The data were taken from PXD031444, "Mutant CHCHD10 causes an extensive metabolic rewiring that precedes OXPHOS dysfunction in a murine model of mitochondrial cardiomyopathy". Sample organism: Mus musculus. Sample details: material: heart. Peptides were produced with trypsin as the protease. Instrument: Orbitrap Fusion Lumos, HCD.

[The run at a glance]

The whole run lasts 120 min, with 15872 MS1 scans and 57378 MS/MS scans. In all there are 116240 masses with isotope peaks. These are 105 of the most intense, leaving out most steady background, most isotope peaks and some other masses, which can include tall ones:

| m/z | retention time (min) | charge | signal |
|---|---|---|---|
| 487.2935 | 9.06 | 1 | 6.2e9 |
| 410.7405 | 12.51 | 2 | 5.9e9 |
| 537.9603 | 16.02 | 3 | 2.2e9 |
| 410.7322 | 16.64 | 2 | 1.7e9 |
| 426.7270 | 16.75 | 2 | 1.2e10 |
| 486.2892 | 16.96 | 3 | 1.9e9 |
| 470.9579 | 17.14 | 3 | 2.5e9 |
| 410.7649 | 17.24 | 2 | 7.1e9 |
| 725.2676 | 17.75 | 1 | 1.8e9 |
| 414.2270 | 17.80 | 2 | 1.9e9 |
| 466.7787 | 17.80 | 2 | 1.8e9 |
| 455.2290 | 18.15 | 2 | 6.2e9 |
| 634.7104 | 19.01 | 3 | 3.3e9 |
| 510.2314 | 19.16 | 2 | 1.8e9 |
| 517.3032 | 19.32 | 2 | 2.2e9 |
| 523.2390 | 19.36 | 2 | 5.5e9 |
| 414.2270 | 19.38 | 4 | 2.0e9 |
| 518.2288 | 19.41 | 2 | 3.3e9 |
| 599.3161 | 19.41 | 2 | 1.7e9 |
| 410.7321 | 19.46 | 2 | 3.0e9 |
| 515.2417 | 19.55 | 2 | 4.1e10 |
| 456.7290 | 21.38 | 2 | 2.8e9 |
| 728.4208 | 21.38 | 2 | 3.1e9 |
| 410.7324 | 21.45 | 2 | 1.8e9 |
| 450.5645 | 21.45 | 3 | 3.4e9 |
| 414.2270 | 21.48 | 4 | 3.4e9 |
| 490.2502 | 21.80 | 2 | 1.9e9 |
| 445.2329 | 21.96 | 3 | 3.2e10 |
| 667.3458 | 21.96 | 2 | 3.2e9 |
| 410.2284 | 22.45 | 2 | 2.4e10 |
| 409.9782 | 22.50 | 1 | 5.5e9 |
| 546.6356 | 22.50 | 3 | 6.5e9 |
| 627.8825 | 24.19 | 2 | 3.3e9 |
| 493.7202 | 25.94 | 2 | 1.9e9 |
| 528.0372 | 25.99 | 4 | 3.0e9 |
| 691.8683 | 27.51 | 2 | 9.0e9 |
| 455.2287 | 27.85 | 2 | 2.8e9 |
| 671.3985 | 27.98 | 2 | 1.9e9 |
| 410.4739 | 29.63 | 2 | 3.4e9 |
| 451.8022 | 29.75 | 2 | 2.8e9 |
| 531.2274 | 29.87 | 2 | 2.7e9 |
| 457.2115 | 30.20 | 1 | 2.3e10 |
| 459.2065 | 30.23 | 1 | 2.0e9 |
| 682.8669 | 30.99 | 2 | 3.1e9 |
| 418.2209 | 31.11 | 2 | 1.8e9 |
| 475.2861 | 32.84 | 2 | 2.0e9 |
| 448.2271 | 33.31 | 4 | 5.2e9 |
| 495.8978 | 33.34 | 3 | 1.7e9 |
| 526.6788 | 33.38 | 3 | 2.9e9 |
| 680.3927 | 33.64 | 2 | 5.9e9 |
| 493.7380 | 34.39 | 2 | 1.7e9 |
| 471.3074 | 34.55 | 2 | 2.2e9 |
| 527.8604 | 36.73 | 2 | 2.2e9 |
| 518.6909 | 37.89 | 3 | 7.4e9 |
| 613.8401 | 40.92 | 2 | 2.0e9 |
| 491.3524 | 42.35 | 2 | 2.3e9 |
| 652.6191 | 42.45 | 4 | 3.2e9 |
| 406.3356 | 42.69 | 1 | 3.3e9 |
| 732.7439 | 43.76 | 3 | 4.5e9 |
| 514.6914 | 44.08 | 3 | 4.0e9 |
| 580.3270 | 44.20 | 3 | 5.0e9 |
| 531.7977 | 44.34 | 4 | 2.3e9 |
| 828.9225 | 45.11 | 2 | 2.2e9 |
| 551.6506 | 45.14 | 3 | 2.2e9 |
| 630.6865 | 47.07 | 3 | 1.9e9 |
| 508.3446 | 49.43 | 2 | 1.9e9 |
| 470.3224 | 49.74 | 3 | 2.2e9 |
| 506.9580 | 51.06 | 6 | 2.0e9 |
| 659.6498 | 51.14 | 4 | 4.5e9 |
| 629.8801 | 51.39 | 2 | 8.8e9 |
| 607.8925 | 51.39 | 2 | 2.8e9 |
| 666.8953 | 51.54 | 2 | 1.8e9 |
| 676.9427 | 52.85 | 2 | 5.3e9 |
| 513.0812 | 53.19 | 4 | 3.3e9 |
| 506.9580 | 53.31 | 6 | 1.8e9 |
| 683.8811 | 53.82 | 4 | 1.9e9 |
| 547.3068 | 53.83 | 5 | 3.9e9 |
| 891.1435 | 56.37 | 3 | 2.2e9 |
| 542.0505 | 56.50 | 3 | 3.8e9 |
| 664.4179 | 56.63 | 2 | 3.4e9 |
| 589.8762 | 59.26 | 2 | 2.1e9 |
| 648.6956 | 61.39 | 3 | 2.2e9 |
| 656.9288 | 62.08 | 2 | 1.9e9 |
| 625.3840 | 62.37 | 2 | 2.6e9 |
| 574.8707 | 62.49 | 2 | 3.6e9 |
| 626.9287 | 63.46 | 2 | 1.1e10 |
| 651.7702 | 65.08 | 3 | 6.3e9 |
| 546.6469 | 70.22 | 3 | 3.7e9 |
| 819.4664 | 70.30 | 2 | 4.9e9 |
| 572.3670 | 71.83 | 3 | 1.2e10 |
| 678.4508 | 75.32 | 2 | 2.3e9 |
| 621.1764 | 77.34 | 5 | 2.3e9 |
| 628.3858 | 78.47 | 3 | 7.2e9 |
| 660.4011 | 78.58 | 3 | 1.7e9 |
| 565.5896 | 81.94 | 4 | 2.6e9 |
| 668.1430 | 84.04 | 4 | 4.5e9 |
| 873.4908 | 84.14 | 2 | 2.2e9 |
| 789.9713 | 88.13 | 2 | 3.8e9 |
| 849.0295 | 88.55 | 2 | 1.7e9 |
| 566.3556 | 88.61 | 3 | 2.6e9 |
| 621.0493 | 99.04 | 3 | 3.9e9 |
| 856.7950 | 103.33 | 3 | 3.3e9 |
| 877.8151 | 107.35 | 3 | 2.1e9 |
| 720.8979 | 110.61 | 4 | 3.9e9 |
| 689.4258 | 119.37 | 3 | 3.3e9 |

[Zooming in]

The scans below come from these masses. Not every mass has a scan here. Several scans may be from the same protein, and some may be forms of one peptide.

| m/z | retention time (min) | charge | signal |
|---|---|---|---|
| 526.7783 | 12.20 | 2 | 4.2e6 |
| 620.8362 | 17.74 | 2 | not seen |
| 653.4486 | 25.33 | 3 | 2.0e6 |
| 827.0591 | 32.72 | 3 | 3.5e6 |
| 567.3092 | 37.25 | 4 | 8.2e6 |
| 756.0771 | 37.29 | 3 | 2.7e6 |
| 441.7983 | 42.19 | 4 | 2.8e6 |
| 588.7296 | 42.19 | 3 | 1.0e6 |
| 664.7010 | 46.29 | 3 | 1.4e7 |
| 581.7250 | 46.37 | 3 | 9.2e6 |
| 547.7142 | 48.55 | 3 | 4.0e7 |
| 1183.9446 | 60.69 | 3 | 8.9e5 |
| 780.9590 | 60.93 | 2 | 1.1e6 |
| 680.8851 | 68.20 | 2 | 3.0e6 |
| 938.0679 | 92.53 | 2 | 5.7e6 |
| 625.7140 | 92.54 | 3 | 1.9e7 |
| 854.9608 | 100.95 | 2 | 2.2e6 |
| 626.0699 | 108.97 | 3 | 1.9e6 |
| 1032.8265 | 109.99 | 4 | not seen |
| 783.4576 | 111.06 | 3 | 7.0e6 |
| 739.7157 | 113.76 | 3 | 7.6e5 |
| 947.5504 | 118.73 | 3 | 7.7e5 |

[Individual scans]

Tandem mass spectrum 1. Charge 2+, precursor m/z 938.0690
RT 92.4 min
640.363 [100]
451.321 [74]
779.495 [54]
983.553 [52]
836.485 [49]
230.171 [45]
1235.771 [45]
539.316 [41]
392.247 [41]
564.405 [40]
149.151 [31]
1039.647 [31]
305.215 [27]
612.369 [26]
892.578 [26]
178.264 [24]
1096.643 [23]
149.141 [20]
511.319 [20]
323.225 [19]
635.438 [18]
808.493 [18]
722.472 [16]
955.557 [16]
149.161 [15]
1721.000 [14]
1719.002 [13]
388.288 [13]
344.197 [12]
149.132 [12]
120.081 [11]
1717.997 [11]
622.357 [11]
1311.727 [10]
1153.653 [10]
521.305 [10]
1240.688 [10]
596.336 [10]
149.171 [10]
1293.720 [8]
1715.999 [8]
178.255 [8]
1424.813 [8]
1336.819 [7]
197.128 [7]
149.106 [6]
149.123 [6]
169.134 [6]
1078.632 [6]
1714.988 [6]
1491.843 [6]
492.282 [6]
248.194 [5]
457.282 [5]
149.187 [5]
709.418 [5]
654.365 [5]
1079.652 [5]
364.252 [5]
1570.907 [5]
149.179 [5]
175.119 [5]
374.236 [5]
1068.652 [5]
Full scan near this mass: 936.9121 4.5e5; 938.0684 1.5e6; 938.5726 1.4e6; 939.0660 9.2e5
Proposed peptide: [TMTpro]-SFTPVFLGSALK[TMTpro]
Assignment confidence: near certain, 99%
Also possible: n/a
Peaks accounted for: imm(F) 120.08, internal PV-CO 169.13, internal PV 197.13, tag ion 305.22, internal PVF 344.20, a1 364.25, b1 392.25, y1 451.32, internal PVFL 457.28, a2 511.32, b2-H2O 521.31, b2 539.32, y2 564.41, a3 612.37, b3-H2O 622.36, y3 635.44, b3 640.36, y4 722.47, y5 779.50, a5 808.49, b5 836.49, y6 892.58, a6 955.56, b6 983.55, y7 1039.65, b7-H2O 1078.63, b7 1096.64, b8 1153.65, y9 1235.77, b9 1240.69, b10-H2O 1293.72, b10 1311.73, y10 1336.82, b11 1424.81

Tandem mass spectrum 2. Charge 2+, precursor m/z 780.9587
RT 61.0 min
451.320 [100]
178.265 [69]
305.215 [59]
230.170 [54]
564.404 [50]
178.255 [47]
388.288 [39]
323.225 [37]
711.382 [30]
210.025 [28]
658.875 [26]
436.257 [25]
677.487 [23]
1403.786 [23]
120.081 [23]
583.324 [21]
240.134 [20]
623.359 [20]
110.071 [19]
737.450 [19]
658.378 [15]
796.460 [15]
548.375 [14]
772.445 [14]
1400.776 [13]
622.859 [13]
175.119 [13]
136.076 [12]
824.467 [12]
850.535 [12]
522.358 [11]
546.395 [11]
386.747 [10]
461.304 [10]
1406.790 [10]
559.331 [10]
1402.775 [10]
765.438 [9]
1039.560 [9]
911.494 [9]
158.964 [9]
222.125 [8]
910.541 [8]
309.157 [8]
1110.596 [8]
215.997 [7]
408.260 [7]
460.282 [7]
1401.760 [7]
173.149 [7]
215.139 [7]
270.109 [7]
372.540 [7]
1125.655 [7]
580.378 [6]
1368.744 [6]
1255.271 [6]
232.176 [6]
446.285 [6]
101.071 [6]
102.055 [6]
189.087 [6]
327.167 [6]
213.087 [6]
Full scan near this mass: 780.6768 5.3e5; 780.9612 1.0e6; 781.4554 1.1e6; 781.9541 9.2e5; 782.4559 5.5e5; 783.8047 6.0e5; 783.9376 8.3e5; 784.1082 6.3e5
Proposed peptide: [TMTpro]-MFQLSQAK[TMTpro]
Assignment confidence: near certain, 99%
Also possible: n/a
Peaks accounted for: imm(Q) 101.07, imm(F) 120.08, tag ion 305.22, a1 408.26, b1 436.26, y1 451.32, y2 522.36, b2 583.32, b3 711.38, y4 737.45, precursor-NH3++ 772.45, b4 824.47, y5 850.54, b5 911.49, b6 1039.56, b7 1110.60, y7 1125.66

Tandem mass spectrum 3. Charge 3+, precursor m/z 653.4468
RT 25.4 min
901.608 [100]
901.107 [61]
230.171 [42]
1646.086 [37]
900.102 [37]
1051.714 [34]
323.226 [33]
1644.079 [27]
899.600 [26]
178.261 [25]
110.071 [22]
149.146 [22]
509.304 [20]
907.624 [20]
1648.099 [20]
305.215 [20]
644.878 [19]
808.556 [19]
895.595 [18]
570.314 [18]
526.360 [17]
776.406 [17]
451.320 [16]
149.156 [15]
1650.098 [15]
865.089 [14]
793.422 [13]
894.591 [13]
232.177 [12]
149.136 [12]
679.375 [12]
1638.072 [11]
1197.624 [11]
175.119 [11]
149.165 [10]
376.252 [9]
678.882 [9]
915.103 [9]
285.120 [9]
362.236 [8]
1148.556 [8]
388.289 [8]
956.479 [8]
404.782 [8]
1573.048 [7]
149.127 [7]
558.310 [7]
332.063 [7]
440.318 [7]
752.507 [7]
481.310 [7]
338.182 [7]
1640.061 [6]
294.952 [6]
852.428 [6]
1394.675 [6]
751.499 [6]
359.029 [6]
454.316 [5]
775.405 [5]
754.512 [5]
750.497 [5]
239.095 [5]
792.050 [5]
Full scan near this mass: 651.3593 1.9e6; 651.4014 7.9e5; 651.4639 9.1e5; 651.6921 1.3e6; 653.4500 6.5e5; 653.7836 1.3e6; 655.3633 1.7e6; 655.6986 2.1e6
Proposed peptide: [TMTpro]-AK[TMTpro]VPAK[TMTpro]K[TMTpro]
Assignment confidence: very likely, 85%
Also possible: none of these (long shot, 15%)
Peaks accounted for: tag ion 305.22, b1 376.25, b2++ 404.78, y1 451.32, b3++ 454.32, y4++ 526.36, b6++ 754.51, y6++ 792.05, b2 808.56, b3 907.62, y4 1051.71

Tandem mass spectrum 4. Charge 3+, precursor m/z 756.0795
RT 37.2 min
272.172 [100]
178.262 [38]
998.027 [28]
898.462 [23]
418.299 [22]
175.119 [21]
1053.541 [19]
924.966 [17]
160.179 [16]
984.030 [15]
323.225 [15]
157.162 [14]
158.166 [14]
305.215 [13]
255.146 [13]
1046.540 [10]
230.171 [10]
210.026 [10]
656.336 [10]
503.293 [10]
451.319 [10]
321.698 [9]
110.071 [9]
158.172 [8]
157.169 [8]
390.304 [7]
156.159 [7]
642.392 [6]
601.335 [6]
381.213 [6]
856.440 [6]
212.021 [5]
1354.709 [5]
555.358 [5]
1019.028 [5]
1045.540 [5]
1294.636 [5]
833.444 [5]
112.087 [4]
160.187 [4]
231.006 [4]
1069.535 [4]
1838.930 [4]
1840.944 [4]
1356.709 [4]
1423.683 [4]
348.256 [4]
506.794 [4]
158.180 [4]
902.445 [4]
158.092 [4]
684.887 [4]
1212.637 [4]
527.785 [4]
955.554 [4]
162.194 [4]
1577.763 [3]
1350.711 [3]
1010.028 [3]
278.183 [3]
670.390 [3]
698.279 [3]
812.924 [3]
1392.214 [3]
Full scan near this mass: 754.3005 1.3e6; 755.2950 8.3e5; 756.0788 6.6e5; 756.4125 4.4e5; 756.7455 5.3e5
Proposed peptide: [TMTpro]-IHSLAEGAERPAEISEPR
Assignment confidence: near certain, 99%
Also possible: n/a
Peaks accounted for: imm(H) 110.07, imm(R-NH3) 112.09, y1-NH3 158.09, y1 175.12, y2-NH3 255.15, y2 272.17, b2++ 278.18, tag ion 305.22, b3++ 321.70, a1 390.30, b1 418.30, b7++ 506.79, y9++ 527.79, b2 555.36, y5 601.34, b3 642.39, y12++ 656.34, b10++ 684.89, y15++ 812.92, b13++ 833.44, y16++ 856.44, y8 898.46, y17++ 924.97, b6 955.55, b16++ 998.03, y12-NH3 1294.64, y13-NH3 1423.68

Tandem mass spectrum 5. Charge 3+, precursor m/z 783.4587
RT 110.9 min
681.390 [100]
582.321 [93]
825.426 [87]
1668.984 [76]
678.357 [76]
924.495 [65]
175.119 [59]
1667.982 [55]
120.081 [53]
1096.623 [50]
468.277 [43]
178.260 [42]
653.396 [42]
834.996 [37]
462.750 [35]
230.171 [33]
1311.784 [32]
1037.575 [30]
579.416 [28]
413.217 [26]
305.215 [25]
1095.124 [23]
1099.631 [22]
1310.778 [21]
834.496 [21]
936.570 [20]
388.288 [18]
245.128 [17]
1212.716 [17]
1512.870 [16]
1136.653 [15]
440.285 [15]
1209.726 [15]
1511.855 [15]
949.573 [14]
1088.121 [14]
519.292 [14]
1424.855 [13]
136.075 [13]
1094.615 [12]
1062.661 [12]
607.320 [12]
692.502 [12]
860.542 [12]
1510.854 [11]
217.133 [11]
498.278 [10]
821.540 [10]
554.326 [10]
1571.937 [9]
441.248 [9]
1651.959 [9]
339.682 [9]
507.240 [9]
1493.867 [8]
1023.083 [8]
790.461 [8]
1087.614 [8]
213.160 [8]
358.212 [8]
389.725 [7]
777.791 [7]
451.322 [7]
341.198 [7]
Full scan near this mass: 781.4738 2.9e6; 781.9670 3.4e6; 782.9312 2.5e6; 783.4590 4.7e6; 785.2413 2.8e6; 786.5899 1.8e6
Proposed peptide: [TMTpro]-YNVPFLTFINK[TMTpro]LDR
Assignment confidence: near certain, 99%
Also possible: n/a
Peaks accounted for: imm(F) 120.08, imm(Y) 136.08, y1 175.12, tag ion 305.22, internal PFL 358.21, a1 440.29, b1 468.28, a2 554.33, b2 582.32, a3 653.40, b3 681.39, precursor-NH3+++ 777.79, y11++ 834.50, y11++ M+1 835.00, y5 949.57, y6 1062.66, y7 1209.73, y8 1310.78, y8 M+1 1311.78, y11 1667.98, y11 M+1 1668.98

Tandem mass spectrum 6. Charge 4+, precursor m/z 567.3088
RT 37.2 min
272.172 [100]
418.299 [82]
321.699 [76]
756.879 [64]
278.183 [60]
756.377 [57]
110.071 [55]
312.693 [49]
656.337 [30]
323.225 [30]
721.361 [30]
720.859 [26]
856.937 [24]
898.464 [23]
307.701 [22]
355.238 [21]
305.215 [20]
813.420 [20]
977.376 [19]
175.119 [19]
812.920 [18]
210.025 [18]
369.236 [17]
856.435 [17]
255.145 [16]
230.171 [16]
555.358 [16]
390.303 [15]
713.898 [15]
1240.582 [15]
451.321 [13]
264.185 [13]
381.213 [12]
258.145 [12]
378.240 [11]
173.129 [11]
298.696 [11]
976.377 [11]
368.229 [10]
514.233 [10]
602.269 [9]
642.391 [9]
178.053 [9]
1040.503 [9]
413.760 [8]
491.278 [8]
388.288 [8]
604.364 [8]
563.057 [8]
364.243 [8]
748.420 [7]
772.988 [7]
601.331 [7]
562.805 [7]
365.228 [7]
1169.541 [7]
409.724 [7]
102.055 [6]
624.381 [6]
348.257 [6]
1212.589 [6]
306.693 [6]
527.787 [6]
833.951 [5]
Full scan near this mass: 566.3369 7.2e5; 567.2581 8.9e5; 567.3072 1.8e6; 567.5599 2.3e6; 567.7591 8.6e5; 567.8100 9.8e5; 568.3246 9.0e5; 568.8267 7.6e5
The same neutral mass as scan 4, in a different charge state and at about the same time. Recurring here: that scan's y1, y2, y5, y8, y9++, y12++, y15++ and y16++.
Proposed peptide: [TMTpro]-IHSLAEGAERPAEISEPR
Assignment confidence: near certain, 99%
Also possible: n/a
Peaks accounted for: imm(E) 102.06, imm(H) 110.07, y1 175.12, y2-NH3 255.15, y2 272.17, b2++ 278.18, tag ion 305.22, b3-H2O++ 312.69, b3++ 321.70, b4-H2O++ 369.24, b4++ 378.24, a1 390.30, b5++ 413.76, b1 418.30, y9++ 527.79, b2 555.36, precursor-H2O++++ 562.81, precursor-NH3++++ 563.06, y5 601.33, b3-H2O 624.38, b3 642.39, y12++ 656.34, y13++ 720.86, y13++ M+1 721.36, y14++ 756.38, y14++ M+1 756.88, y15++ 812.92, y15++ M+1 813.42, y16++ 856.44, y16++ M+1 856.94, y8 898.46

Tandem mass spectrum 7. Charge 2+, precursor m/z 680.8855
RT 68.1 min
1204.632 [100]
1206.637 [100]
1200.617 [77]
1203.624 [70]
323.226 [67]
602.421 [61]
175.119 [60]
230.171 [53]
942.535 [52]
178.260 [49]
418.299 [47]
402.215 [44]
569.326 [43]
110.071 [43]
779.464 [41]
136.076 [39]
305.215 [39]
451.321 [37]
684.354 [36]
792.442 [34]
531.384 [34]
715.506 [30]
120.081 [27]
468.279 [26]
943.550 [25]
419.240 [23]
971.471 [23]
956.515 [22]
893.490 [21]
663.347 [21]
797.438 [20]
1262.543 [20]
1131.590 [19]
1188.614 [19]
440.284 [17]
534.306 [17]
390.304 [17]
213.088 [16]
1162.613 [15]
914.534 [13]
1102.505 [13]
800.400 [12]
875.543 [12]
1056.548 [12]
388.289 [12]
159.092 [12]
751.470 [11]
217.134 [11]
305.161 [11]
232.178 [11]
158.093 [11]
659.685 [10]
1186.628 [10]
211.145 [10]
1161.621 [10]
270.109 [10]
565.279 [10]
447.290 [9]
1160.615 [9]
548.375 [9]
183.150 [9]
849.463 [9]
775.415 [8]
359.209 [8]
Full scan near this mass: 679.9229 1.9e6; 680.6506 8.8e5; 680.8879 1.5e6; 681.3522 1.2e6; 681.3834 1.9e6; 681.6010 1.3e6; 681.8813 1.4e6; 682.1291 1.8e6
Proposed peptide: [TMTpro]-YTPLYPFR
Assignment confidence: near certain, 99%
Also possible: n/a
Peaks accounted for: imm(F) 120.08, imm(Y) 136.08, y1-NH3 158.09, y1 175.12, y2-NH3 305.16, tag ion 305.22, y3-NH3 402.22, y3 419.24, a1 440.28, b1 468.28, y4-NH3 565.28, b2 569.33, a4 751.47, y6-NH3 775.42, b4 779.46, y6 792.44, y7 893.49, a5 914.53, b5 942.54

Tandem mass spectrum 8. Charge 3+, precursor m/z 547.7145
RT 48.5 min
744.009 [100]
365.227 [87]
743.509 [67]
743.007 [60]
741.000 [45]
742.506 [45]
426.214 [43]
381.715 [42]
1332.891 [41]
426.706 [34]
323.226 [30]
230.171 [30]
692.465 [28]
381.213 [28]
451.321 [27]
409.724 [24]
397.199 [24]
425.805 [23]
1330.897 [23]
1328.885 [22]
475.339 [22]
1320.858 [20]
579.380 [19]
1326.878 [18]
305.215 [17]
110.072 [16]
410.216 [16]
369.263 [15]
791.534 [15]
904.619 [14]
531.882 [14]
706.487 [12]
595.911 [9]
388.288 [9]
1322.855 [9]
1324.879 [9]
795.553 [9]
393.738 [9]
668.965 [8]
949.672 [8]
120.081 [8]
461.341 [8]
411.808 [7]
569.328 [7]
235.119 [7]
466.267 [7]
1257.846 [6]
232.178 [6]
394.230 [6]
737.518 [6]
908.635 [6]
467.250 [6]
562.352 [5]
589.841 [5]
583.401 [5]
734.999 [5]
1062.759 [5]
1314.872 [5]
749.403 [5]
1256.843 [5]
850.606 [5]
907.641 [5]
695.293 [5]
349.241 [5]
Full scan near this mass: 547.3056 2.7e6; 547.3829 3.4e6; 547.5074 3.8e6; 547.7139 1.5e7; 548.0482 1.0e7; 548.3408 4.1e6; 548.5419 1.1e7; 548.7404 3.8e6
Proposed peptide: [TMTpro]-K[TMTpro]LVIAGK[TMTpro]
Assignment confidence: likely, 65%
Also possible: [TMTpro]-K[TMTpro]LIVAGK[TMTpro] (long shot, 10%); none of these (long shot, 25%)
The peaks leave doubt about the order of one residue pair.
Peaks accounted for (top candidate): tag ion 305.22, b1++ 369.26, b2++ 425.81, y1 451.32, b3++ 475.34, b4++ 531.88, y3-NH3 562.35, y3 579.38, b6++ 595.91, y4 692.47, b1 737.52, y5 791.53, b2 850.61, y6 904.62, b3 949.67, b4 1062.76

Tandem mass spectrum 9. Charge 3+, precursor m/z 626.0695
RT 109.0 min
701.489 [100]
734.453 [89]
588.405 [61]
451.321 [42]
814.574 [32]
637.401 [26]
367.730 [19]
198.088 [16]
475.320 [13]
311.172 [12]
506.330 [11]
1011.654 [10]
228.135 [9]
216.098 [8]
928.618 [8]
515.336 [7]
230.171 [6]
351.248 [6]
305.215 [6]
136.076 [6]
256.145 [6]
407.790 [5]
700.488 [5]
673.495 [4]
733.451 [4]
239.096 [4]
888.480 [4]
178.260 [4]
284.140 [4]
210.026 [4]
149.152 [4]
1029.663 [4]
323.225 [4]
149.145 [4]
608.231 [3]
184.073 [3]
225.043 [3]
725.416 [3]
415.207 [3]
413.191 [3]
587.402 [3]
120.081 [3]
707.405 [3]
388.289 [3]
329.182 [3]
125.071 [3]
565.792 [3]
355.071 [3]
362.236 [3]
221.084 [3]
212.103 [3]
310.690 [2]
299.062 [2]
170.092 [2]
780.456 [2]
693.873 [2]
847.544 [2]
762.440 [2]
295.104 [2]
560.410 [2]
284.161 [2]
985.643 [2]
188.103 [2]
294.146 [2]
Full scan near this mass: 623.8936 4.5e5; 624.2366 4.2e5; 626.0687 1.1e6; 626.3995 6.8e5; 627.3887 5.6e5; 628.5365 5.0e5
Proposed peptide: [TMTpro]-GLLIINTLPWK[TMTpro]
Assignment confidence: near certain, 99%
Also possible: n/a
Peaks accounted for: internal NT-CO 188.10, internal NT-H2O 198.09, internal NT 216.10, internal IN 228.14, internal PW-CO 256.15, internal PW 284.14, tag ion 305.22, y2-NH3++ 310.69, internal INT-H2O 311.17, internal INT 329.18, b1 362.24, y3++ 367.73, y1 451.32, b2 475.32, a3 560.41, b3 588.41, y2 637.40, a4 673.50, b4 701.49, y3 734.45, b5 814.57, y4 847.54, b6 928.62, b7-H2O 1011.65, b7 1029.66

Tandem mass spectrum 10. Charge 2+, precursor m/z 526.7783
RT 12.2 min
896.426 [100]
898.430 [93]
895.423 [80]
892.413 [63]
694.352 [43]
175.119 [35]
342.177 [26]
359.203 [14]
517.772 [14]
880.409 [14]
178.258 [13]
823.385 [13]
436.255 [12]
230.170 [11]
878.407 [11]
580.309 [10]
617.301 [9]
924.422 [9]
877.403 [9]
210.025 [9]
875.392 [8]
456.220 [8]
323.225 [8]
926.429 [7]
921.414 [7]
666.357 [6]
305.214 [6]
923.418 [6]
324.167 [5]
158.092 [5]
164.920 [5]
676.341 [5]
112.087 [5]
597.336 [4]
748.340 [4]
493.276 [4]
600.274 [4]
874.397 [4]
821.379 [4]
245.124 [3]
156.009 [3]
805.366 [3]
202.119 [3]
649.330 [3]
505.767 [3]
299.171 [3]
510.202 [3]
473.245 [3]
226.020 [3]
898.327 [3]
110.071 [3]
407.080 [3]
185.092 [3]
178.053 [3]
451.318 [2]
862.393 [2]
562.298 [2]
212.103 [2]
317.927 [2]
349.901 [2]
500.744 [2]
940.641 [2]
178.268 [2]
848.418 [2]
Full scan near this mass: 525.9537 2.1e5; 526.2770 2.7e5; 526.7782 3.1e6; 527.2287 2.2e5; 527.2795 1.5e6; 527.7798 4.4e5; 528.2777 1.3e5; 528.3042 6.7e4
Proposed peptide: [TMTpro]-MGSNPSR
Assignment confidence: very likely, 95%
Also possible: n/a
Peaks accounted for: imm(R-NH3) 112.09, y1-NH3 158.09, y1 175.12, y2-NH3 245.12, tag ion 305.21, y3-NH3 342.18, y3 359.20, b1 436.26, y4-NH3 456.22, y4 473.25, b2 493.28, precursor-H2O++ 517.77, b3-H2O 562.30, b3 580.31, y6-NH3 600.27, y6 617.30, a4 666.36, b4-H2O 676.34, b4 694.35

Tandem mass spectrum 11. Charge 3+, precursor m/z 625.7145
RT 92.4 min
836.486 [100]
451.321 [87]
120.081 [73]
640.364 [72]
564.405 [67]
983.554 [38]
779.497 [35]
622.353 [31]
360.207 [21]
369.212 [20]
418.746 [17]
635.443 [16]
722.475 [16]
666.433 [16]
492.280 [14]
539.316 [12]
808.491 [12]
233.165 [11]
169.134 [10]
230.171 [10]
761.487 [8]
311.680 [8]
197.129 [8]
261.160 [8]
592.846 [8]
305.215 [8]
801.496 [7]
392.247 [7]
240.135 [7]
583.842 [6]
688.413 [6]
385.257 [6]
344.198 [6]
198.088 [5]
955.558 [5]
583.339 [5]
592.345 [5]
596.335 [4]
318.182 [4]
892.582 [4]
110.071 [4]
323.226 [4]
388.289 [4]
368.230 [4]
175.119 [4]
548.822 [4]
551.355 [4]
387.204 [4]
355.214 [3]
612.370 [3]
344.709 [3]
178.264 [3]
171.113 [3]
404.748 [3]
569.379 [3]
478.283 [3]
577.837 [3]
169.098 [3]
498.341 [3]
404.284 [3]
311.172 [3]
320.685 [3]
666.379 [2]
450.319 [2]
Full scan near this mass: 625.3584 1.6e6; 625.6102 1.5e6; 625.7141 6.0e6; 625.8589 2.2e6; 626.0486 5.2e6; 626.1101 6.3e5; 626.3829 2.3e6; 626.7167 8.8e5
The same neutral mass as scan 1, at another charge and at about the same time. Shared peaks include that scan's b5, b6, y1, y2, y3, y4, y5 and y6.
Proposed peptide: [TMTpro]-SFTPVFLGSALK[TMTpro]
Assignment confidence: near certain, 99%
Also possible: n/a
Peaks accounted for: imm(F) 120.08, internal PV-CO 169.13, internal LG 171.11, internal PV 197.13, internal FL-CO 233.17, internal FL 261.16, tag ion 305.22, internal FLG 318.18, internal PVF 344.20, b1 392.25, y1 451.32, b2 539.32, y2 564.41, a3 612.37, b3-H2O 622.35, y3 635.44, b3 640.36, y4 722.48, y5-H2O 761.49, y5 779.50, a5 808.49, b5 836.49, y6 892.58, a6 955.56, b6 983.55
Likely co-fragmented peptide: [TMTpro]-VFHLPTTTFIGGQEPALPLR [z=4] - y1 175.12, y3 385.26, y4 498.34, b2 551.36, y5 569.38, y6 666.43, b3 688.41, b4 801.50

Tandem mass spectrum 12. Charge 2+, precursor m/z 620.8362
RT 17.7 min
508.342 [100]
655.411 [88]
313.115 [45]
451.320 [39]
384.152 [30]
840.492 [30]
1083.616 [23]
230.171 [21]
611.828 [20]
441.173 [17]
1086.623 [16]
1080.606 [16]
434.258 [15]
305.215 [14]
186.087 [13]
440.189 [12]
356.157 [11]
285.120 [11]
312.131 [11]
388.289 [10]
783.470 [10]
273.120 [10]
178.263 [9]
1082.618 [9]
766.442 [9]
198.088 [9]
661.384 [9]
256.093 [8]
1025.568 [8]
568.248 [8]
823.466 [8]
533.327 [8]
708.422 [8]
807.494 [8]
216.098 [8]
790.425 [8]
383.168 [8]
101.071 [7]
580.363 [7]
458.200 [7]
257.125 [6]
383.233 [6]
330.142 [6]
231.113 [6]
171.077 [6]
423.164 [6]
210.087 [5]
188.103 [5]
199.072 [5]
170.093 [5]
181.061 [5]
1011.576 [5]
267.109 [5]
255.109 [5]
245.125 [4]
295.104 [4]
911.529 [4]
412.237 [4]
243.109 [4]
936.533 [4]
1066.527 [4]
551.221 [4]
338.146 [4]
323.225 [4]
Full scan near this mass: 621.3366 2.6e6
Proposed peptide: QSGGAGQFGK[TMTpro]
Assignment confidence: near certain, 99%
Also possible: n/a
Peaks accounted for: a1 101.07, internal GQ 186.09, a2 188.10, b2-H2O 198.09, b2-NH3 199.07, b2 216.10, internal GGAG 243.11, a3 245.13, b3-H2O 255.11, b3-NH3 256.09, internal AGQ 257.13, b3 273.12, tag ion 305.22, b4-H2O 312.13, b4-NH3 313.12, b4 330.14, b5-H2O 383.17, b5-NH3 384.15, y5-NH3++ 412.24, b6-H2O 440.19, b6-NH3 441.17, y1 451.32, b6 458.20, y2 508.34, b7-H2O 568.25, precursor-H2O++ 611.83, y3 655.41, y4-NH3 766.44, y4 783.47, y5-NH3 823.47, y5 840.49, y6 911.53, y8 1025.57

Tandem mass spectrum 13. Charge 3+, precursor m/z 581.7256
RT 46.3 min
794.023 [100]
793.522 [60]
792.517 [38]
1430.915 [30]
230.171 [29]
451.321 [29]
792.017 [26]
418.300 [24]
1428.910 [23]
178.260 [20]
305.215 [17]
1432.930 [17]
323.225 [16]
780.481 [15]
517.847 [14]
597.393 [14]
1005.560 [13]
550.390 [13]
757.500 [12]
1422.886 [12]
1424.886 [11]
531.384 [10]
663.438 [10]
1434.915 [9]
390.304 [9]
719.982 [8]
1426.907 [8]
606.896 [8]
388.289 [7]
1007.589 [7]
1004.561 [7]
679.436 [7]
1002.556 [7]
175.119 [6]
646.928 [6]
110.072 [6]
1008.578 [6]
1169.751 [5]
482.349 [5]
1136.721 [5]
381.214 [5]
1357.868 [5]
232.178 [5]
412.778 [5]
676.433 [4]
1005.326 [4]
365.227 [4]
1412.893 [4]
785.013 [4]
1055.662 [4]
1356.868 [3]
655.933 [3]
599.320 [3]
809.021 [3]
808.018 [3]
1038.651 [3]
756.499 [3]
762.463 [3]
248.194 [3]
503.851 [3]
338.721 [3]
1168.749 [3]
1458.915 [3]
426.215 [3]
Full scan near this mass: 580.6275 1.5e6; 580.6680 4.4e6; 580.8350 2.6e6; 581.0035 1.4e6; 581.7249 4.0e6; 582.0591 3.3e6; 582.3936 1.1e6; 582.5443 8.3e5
Proposed peptide: [TMTpro]-IIK[TMTpro]TEVK[TMTpro]
Assignment confidence: near certain, 99%
Also possible: n/a
Peaks accounted for: tag ion 305.22, a1 390.30, b1 418.30, y1 451.32, b3++ 482.35, b2 531.38, y2 550.39, b5++ 597.39, y5++ 606.90, b6++ 646.93, y6++ 663.44, y3 679.44, y4-H2O 762.46, y4 780.48

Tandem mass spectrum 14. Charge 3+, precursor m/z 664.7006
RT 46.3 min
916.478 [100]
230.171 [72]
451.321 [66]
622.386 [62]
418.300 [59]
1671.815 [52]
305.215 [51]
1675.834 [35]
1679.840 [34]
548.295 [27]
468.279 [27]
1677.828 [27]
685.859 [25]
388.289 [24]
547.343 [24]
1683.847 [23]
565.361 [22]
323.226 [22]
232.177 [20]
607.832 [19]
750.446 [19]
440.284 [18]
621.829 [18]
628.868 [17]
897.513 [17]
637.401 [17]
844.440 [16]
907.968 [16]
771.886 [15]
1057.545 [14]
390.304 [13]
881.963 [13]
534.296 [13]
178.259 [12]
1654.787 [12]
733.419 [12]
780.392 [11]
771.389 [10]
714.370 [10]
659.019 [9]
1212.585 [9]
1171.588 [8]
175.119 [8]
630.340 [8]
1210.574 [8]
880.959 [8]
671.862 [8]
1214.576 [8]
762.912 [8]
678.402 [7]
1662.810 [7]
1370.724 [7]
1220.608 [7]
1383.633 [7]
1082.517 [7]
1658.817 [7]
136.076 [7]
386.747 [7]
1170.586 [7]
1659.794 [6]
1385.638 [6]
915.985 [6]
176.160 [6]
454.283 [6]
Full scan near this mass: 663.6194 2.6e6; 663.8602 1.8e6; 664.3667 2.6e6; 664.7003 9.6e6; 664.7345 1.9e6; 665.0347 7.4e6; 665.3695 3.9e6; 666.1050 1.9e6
Proposed peptide: no peptide assigned

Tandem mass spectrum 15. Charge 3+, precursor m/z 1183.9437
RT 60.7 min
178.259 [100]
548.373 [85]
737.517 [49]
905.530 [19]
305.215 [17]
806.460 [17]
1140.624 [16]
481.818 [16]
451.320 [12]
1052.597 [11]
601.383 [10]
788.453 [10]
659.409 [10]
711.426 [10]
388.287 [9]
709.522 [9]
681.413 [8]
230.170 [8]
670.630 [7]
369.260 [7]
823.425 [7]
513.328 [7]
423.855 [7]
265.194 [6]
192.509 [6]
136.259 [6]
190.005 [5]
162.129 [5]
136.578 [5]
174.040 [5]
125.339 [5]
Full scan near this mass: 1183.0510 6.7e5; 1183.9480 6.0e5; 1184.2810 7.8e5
Proposed peptide: [TMTpro]-K[TMTpro]PQPAAGYTDSEDEGDDLFVEEPK[TMTpro]
Assignment confidence: very likely, 90%
Also possible: n/a
Peaks accounted for: tag ion 305.22, b1++ 369.26, y1 451.32, b3++ 481.82, y2 548.37, b6++ 601.38, y3-H2O 659.41, a1 709.52, b8++ 711.43, b1 737.52, y4-H2O 788.45, y4 806.46, y5 905.53, y6 1052.60

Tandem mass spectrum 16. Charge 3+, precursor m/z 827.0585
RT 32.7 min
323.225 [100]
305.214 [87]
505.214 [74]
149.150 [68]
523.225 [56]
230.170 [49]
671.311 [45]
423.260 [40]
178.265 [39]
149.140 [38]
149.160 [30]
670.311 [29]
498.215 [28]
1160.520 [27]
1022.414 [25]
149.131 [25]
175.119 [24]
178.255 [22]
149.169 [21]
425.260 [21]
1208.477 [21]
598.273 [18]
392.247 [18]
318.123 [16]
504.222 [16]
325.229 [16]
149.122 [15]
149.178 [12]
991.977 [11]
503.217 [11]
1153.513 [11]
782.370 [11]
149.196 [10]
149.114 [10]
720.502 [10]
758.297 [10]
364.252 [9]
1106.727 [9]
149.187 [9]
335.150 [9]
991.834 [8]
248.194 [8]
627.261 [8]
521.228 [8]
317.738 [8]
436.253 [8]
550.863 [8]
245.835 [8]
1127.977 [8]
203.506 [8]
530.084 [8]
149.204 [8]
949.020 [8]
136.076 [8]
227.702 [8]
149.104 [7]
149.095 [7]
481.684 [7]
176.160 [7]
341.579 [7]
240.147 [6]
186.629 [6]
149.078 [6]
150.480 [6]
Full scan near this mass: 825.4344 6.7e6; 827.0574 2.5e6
Proposed peptide: [TMTpro]-SC[Carbamidomethyl]TEGK[TMTpro]GEYTMEYC[Carbamidomethyl]R
Assignment confidence: very likely, 90%
Also possible: n/a
Peaks accounted for: imm(Y) 136.08, y1 175.12, tag ion 305.21, y2-NH3 318.12, y2 335.15, a1 364.25, b1 392.25, y3 498.22, y4 627.26, y5 758.30, b4 782.37, y7 1022.41, y9 1208.48

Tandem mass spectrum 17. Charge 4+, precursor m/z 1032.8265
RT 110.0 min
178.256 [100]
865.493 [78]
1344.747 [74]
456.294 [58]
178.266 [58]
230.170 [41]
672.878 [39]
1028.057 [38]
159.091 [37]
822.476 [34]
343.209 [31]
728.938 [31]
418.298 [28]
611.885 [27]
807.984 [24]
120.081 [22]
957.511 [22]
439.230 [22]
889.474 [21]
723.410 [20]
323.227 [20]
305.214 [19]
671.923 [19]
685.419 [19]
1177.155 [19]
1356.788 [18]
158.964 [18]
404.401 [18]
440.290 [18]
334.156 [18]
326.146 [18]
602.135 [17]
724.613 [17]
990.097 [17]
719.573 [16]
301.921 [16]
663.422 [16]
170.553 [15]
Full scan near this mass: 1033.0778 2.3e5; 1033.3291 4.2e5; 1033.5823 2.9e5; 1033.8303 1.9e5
Proposed peptide: [TMTpro]-ISGIK[TMTpro]DFSWSPGGNIIAFWVPEDK[TMTpro]DIPAR
Assignment confidence: very likely, 90%
Also possible: n/a
Peaks accounted for: imm(F) 120.08, imm(W) 159.09, tag ion 305.21, internal PGGN 326.15, internal FW 334.16, y3 343.21, b1 418.30, internal PGGNI 439.23, y4 456.29, b6++ 611.89, y9++ 672.88, b7++ 685.42, b8++ 728.94, b10++ 865.49, b14++ 1028.06, y9 1344.75

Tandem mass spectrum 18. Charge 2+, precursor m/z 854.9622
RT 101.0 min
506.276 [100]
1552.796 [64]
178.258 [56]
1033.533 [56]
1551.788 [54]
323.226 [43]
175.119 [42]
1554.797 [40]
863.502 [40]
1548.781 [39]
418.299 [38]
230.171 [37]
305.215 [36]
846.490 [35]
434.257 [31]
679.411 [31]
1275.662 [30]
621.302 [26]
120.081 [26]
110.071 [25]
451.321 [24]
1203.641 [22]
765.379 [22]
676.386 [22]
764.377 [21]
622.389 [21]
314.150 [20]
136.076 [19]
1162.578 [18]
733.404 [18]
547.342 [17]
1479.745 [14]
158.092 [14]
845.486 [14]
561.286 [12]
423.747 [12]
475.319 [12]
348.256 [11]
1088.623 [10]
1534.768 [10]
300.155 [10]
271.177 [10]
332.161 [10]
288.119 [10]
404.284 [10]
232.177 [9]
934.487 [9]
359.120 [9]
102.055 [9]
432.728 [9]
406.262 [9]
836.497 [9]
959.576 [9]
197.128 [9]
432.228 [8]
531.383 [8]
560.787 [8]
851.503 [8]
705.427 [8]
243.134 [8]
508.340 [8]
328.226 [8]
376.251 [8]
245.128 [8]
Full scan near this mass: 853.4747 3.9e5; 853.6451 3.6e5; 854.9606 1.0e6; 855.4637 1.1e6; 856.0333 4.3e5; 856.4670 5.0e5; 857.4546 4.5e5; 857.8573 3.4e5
Proposed peptide: [TMTpro]-ELEGLLEDMSIR
Assignment confidence: near certain, 99%
Also possible: n/a
Peaks accounted for: imm(E) 102.06, y1-NH3 158.09, y1 175.12, y2-NH3 271.18, internal LEG 300.16, tag ion 305.22, internal MSI 332.16, a1 406.26, b1 434.26, y4 506.28, b2 547.34, y5 621.30, b3 676.39, b4 733.40, b5 846.49, b6 959.58, y9 1033.53, b7 1088.62, y10 1162.58, b8 1203.64, y11 1275.66

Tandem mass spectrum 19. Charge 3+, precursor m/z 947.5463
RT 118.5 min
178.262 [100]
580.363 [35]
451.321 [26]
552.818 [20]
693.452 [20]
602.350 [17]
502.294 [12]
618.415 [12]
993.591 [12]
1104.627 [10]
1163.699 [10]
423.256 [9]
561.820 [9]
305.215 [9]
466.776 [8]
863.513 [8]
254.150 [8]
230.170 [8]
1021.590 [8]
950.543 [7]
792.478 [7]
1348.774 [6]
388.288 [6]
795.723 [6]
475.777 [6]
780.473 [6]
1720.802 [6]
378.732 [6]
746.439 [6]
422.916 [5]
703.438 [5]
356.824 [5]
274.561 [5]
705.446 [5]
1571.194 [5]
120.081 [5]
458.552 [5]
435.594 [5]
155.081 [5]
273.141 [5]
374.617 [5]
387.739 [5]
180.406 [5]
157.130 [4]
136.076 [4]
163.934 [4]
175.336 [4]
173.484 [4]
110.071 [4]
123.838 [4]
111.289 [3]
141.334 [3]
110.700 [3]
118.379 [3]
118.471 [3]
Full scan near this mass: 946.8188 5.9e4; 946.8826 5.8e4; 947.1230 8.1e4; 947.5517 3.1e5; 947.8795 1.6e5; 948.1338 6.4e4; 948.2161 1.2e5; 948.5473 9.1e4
Proposed peptide: [TMTpro]-SLLSSASATVATVGQGISNVIEK[TMTpro]
Assignment confidence: near certain, 99%
Also possible: n/a
Peaks accounted for: tag ion 305.22, y1 451.32, y2 580.36, b3 618.42, y3 693.45, b4 705.45, b5 792.48, b6 863.51, b7 950.54, y6 993.59, b8 1021.59, b9-H2O 1104.63, y8 1163.70, y10 1348.77

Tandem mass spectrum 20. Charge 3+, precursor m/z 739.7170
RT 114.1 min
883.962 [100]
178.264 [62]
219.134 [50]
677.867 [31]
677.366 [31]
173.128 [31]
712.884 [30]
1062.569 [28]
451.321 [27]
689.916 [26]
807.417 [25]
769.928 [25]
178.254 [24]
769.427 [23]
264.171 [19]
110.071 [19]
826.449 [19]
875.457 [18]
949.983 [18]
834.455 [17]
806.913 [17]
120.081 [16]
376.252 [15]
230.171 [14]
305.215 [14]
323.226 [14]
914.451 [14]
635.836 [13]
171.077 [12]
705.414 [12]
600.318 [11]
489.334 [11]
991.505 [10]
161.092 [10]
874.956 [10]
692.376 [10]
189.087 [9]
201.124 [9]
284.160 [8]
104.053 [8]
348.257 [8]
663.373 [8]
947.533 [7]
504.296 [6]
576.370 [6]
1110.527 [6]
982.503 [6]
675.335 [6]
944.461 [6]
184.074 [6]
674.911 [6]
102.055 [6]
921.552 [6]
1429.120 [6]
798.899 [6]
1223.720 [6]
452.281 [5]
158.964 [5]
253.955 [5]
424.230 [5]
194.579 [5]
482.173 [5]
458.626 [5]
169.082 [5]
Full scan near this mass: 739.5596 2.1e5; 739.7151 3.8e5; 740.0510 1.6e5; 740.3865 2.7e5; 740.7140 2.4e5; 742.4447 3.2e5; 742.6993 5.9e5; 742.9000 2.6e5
Proposed peptide: no reliable match

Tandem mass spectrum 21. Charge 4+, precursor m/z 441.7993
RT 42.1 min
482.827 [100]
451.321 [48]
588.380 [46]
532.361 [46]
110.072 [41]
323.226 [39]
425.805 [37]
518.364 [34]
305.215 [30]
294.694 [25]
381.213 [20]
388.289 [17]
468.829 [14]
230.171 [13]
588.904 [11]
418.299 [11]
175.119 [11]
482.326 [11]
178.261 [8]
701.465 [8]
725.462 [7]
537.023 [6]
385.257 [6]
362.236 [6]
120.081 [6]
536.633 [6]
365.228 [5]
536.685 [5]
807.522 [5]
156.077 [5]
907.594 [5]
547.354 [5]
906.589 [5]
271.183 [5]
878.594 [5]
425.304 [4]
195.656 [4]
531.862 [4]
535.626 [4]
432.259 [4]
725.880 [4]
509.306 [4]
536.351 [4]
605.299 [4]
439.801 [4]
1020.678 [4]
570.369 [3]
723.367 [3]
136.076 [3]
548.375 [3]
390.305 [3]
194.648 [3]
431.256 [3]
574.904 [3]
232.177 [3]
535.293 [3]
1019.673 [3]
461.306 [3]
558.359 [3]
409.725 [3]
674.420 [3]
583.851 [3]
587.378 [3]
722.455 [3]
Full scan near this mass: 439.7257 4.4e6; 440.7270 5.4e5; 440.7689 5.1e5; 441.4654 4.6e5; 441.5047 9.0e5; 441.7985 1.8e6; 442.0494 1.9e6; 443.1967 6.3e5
Proposed peptide: [TMTpro]-LK[TMTpro]NVIHK[TMTpro]
Assignment confidence: very likely, 90%
Also possible: n/a
Peaks accounted for: imm(H) 110.07, y2++ 294.69, tag ion 305.22, a1 390.31, b1 418.30, b2++ 425.81, y1 451.32, b3++ 482.83, b4++ 532.36, internal K[TMTpro]N 547.35, y2-H2O 570.37, y2 588.38, b5++ 588.90, y3 701.47

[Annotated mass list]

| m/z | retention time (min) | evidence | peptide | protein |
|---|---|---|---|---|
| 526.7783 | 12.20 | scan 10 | [TMTpro]-MGSNPSR | Gfm1 |
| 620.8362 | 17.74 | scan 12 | QSGGAGQFGK[TMTpro] | Gfm1 |
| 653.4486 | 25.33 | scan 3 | [TMTpro]-AK[TMTpro]VPAK[TMTpro]K[TMTpro] | Rpl14 |
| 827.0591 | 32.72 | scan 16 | [TMTpro]-SC[Carbamidomethyl]TEGK[TMTpro]GEYTMEYC[Carbamidomethyl]R | Gfm1 |
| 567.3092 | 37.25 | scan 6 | [TMTpro]-IHSLAEGAERPAEISEPR | Mrpl4 |
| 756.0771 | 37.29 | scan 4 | [TMTpro]-IHSLAEGAERPAEISEPR | Mrpl4 |
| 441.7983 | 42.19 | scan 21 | [TMTpro]-LK[TMTpro]NVIHK[TMTpro] | Eif3b |
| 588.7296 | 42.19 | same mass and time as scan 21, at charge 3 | [TMTpro]-LK[TMTpro]NVIHK[TMTpro] | Eif3b |
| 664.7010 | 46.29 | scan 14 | unlabelled | - |
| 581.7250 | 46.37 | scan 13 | [TMTpro]-IIK[TMTpro]TEVK[TMTpro] | Rpl14 |
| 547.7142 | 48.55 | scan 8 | [TMTpro]-K[TMTpro]LVIAGK[TMTpro] (uncertain) | - |
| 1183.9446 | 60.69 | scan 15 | [TMTpro]-K[TMTpro]PQPAAGYTDSEDEGDDLFVEEPK[TMTpro] | Mia3 |
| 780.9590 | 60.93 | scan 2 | [TMTpro]-MFQLSQAK[TMTpro] | Man2c1 |
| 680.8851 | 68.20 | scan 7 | [TMTpro]-YTPLYPFR | Mrpl4 |
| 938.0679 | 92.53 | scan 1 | [TMTpro]-SFTPVFLGSALK[TMTpro] | Gfm1 |
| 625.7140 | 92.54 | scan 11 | [TMTpro]-SFTPVFLGSALK[TMTpro] | Gfm1 |
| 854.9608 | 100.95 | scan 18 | [TMTpro]-ELEGLLEDMSIR | Mia3 |
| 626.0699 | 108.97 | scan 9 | [TMTpro]-GLLIINTLPWK[TMTpro] | Man2c1 |
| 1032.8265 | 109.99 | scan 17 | [TMTpro]-ISGIK[TMTpro]DFSWSPGGNIIAFWVPEDK[TMTpro]DIPAR | Eif3b |
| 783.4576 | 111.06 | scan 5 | [TMTpro]-YNVPFLTFINK[TMTpro]LDR | Gfm1 |
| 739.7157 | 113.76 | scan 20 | unlabelled | - |
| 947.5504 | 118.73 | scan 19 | [TMTpro]-SLLSSASATVATVGQGISNVIEK[TMTpro] | Fam114a2 |

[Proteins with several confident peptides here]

- Scans 1, 5, 10, 11, 12 and 16: 5 peptides of Elongation factor G, mitochondrial (Gfm1, Q8K0D5). These scans cover residues 166-186, 292-303, 542-551 and 705-719 of its 751 residues.
- Scans 2 and 9: 2 peptides of Alpha-mannosidase 2C1 (Man2c1, Q91W89). These scans cover residues 169-176 and 622-632 of its 1039 residues.
- Scans 3 and 13: 2 peptides of Large ribosomal subunit protein eL14 (Rpl14, Q9CR57). These scans cover residues 122-128 and 161-167 of its 217 residues.
- Scans 4, 6 and 7: 2 peptides of Large ribosomal subunit protein uL4m (Mrpl4, Q9DCU6). These scans cover residues 21-38 and 280-287 of its 294 residues.
- Scans 15 and 18: 2 peptides of Transport and Golgi organization protein 1 homolog (Mia3, Q8BI84). These scans cover residues 411-434 and 928-939 of its 1930 residues.
- Scans 17 and 21: 2 peptides of Eukaryotic translation initiation factor 3 subunit B (Eif3b, Q8JZQ9). These scans cover residues 192-198 and 453-481 of its 803 residues.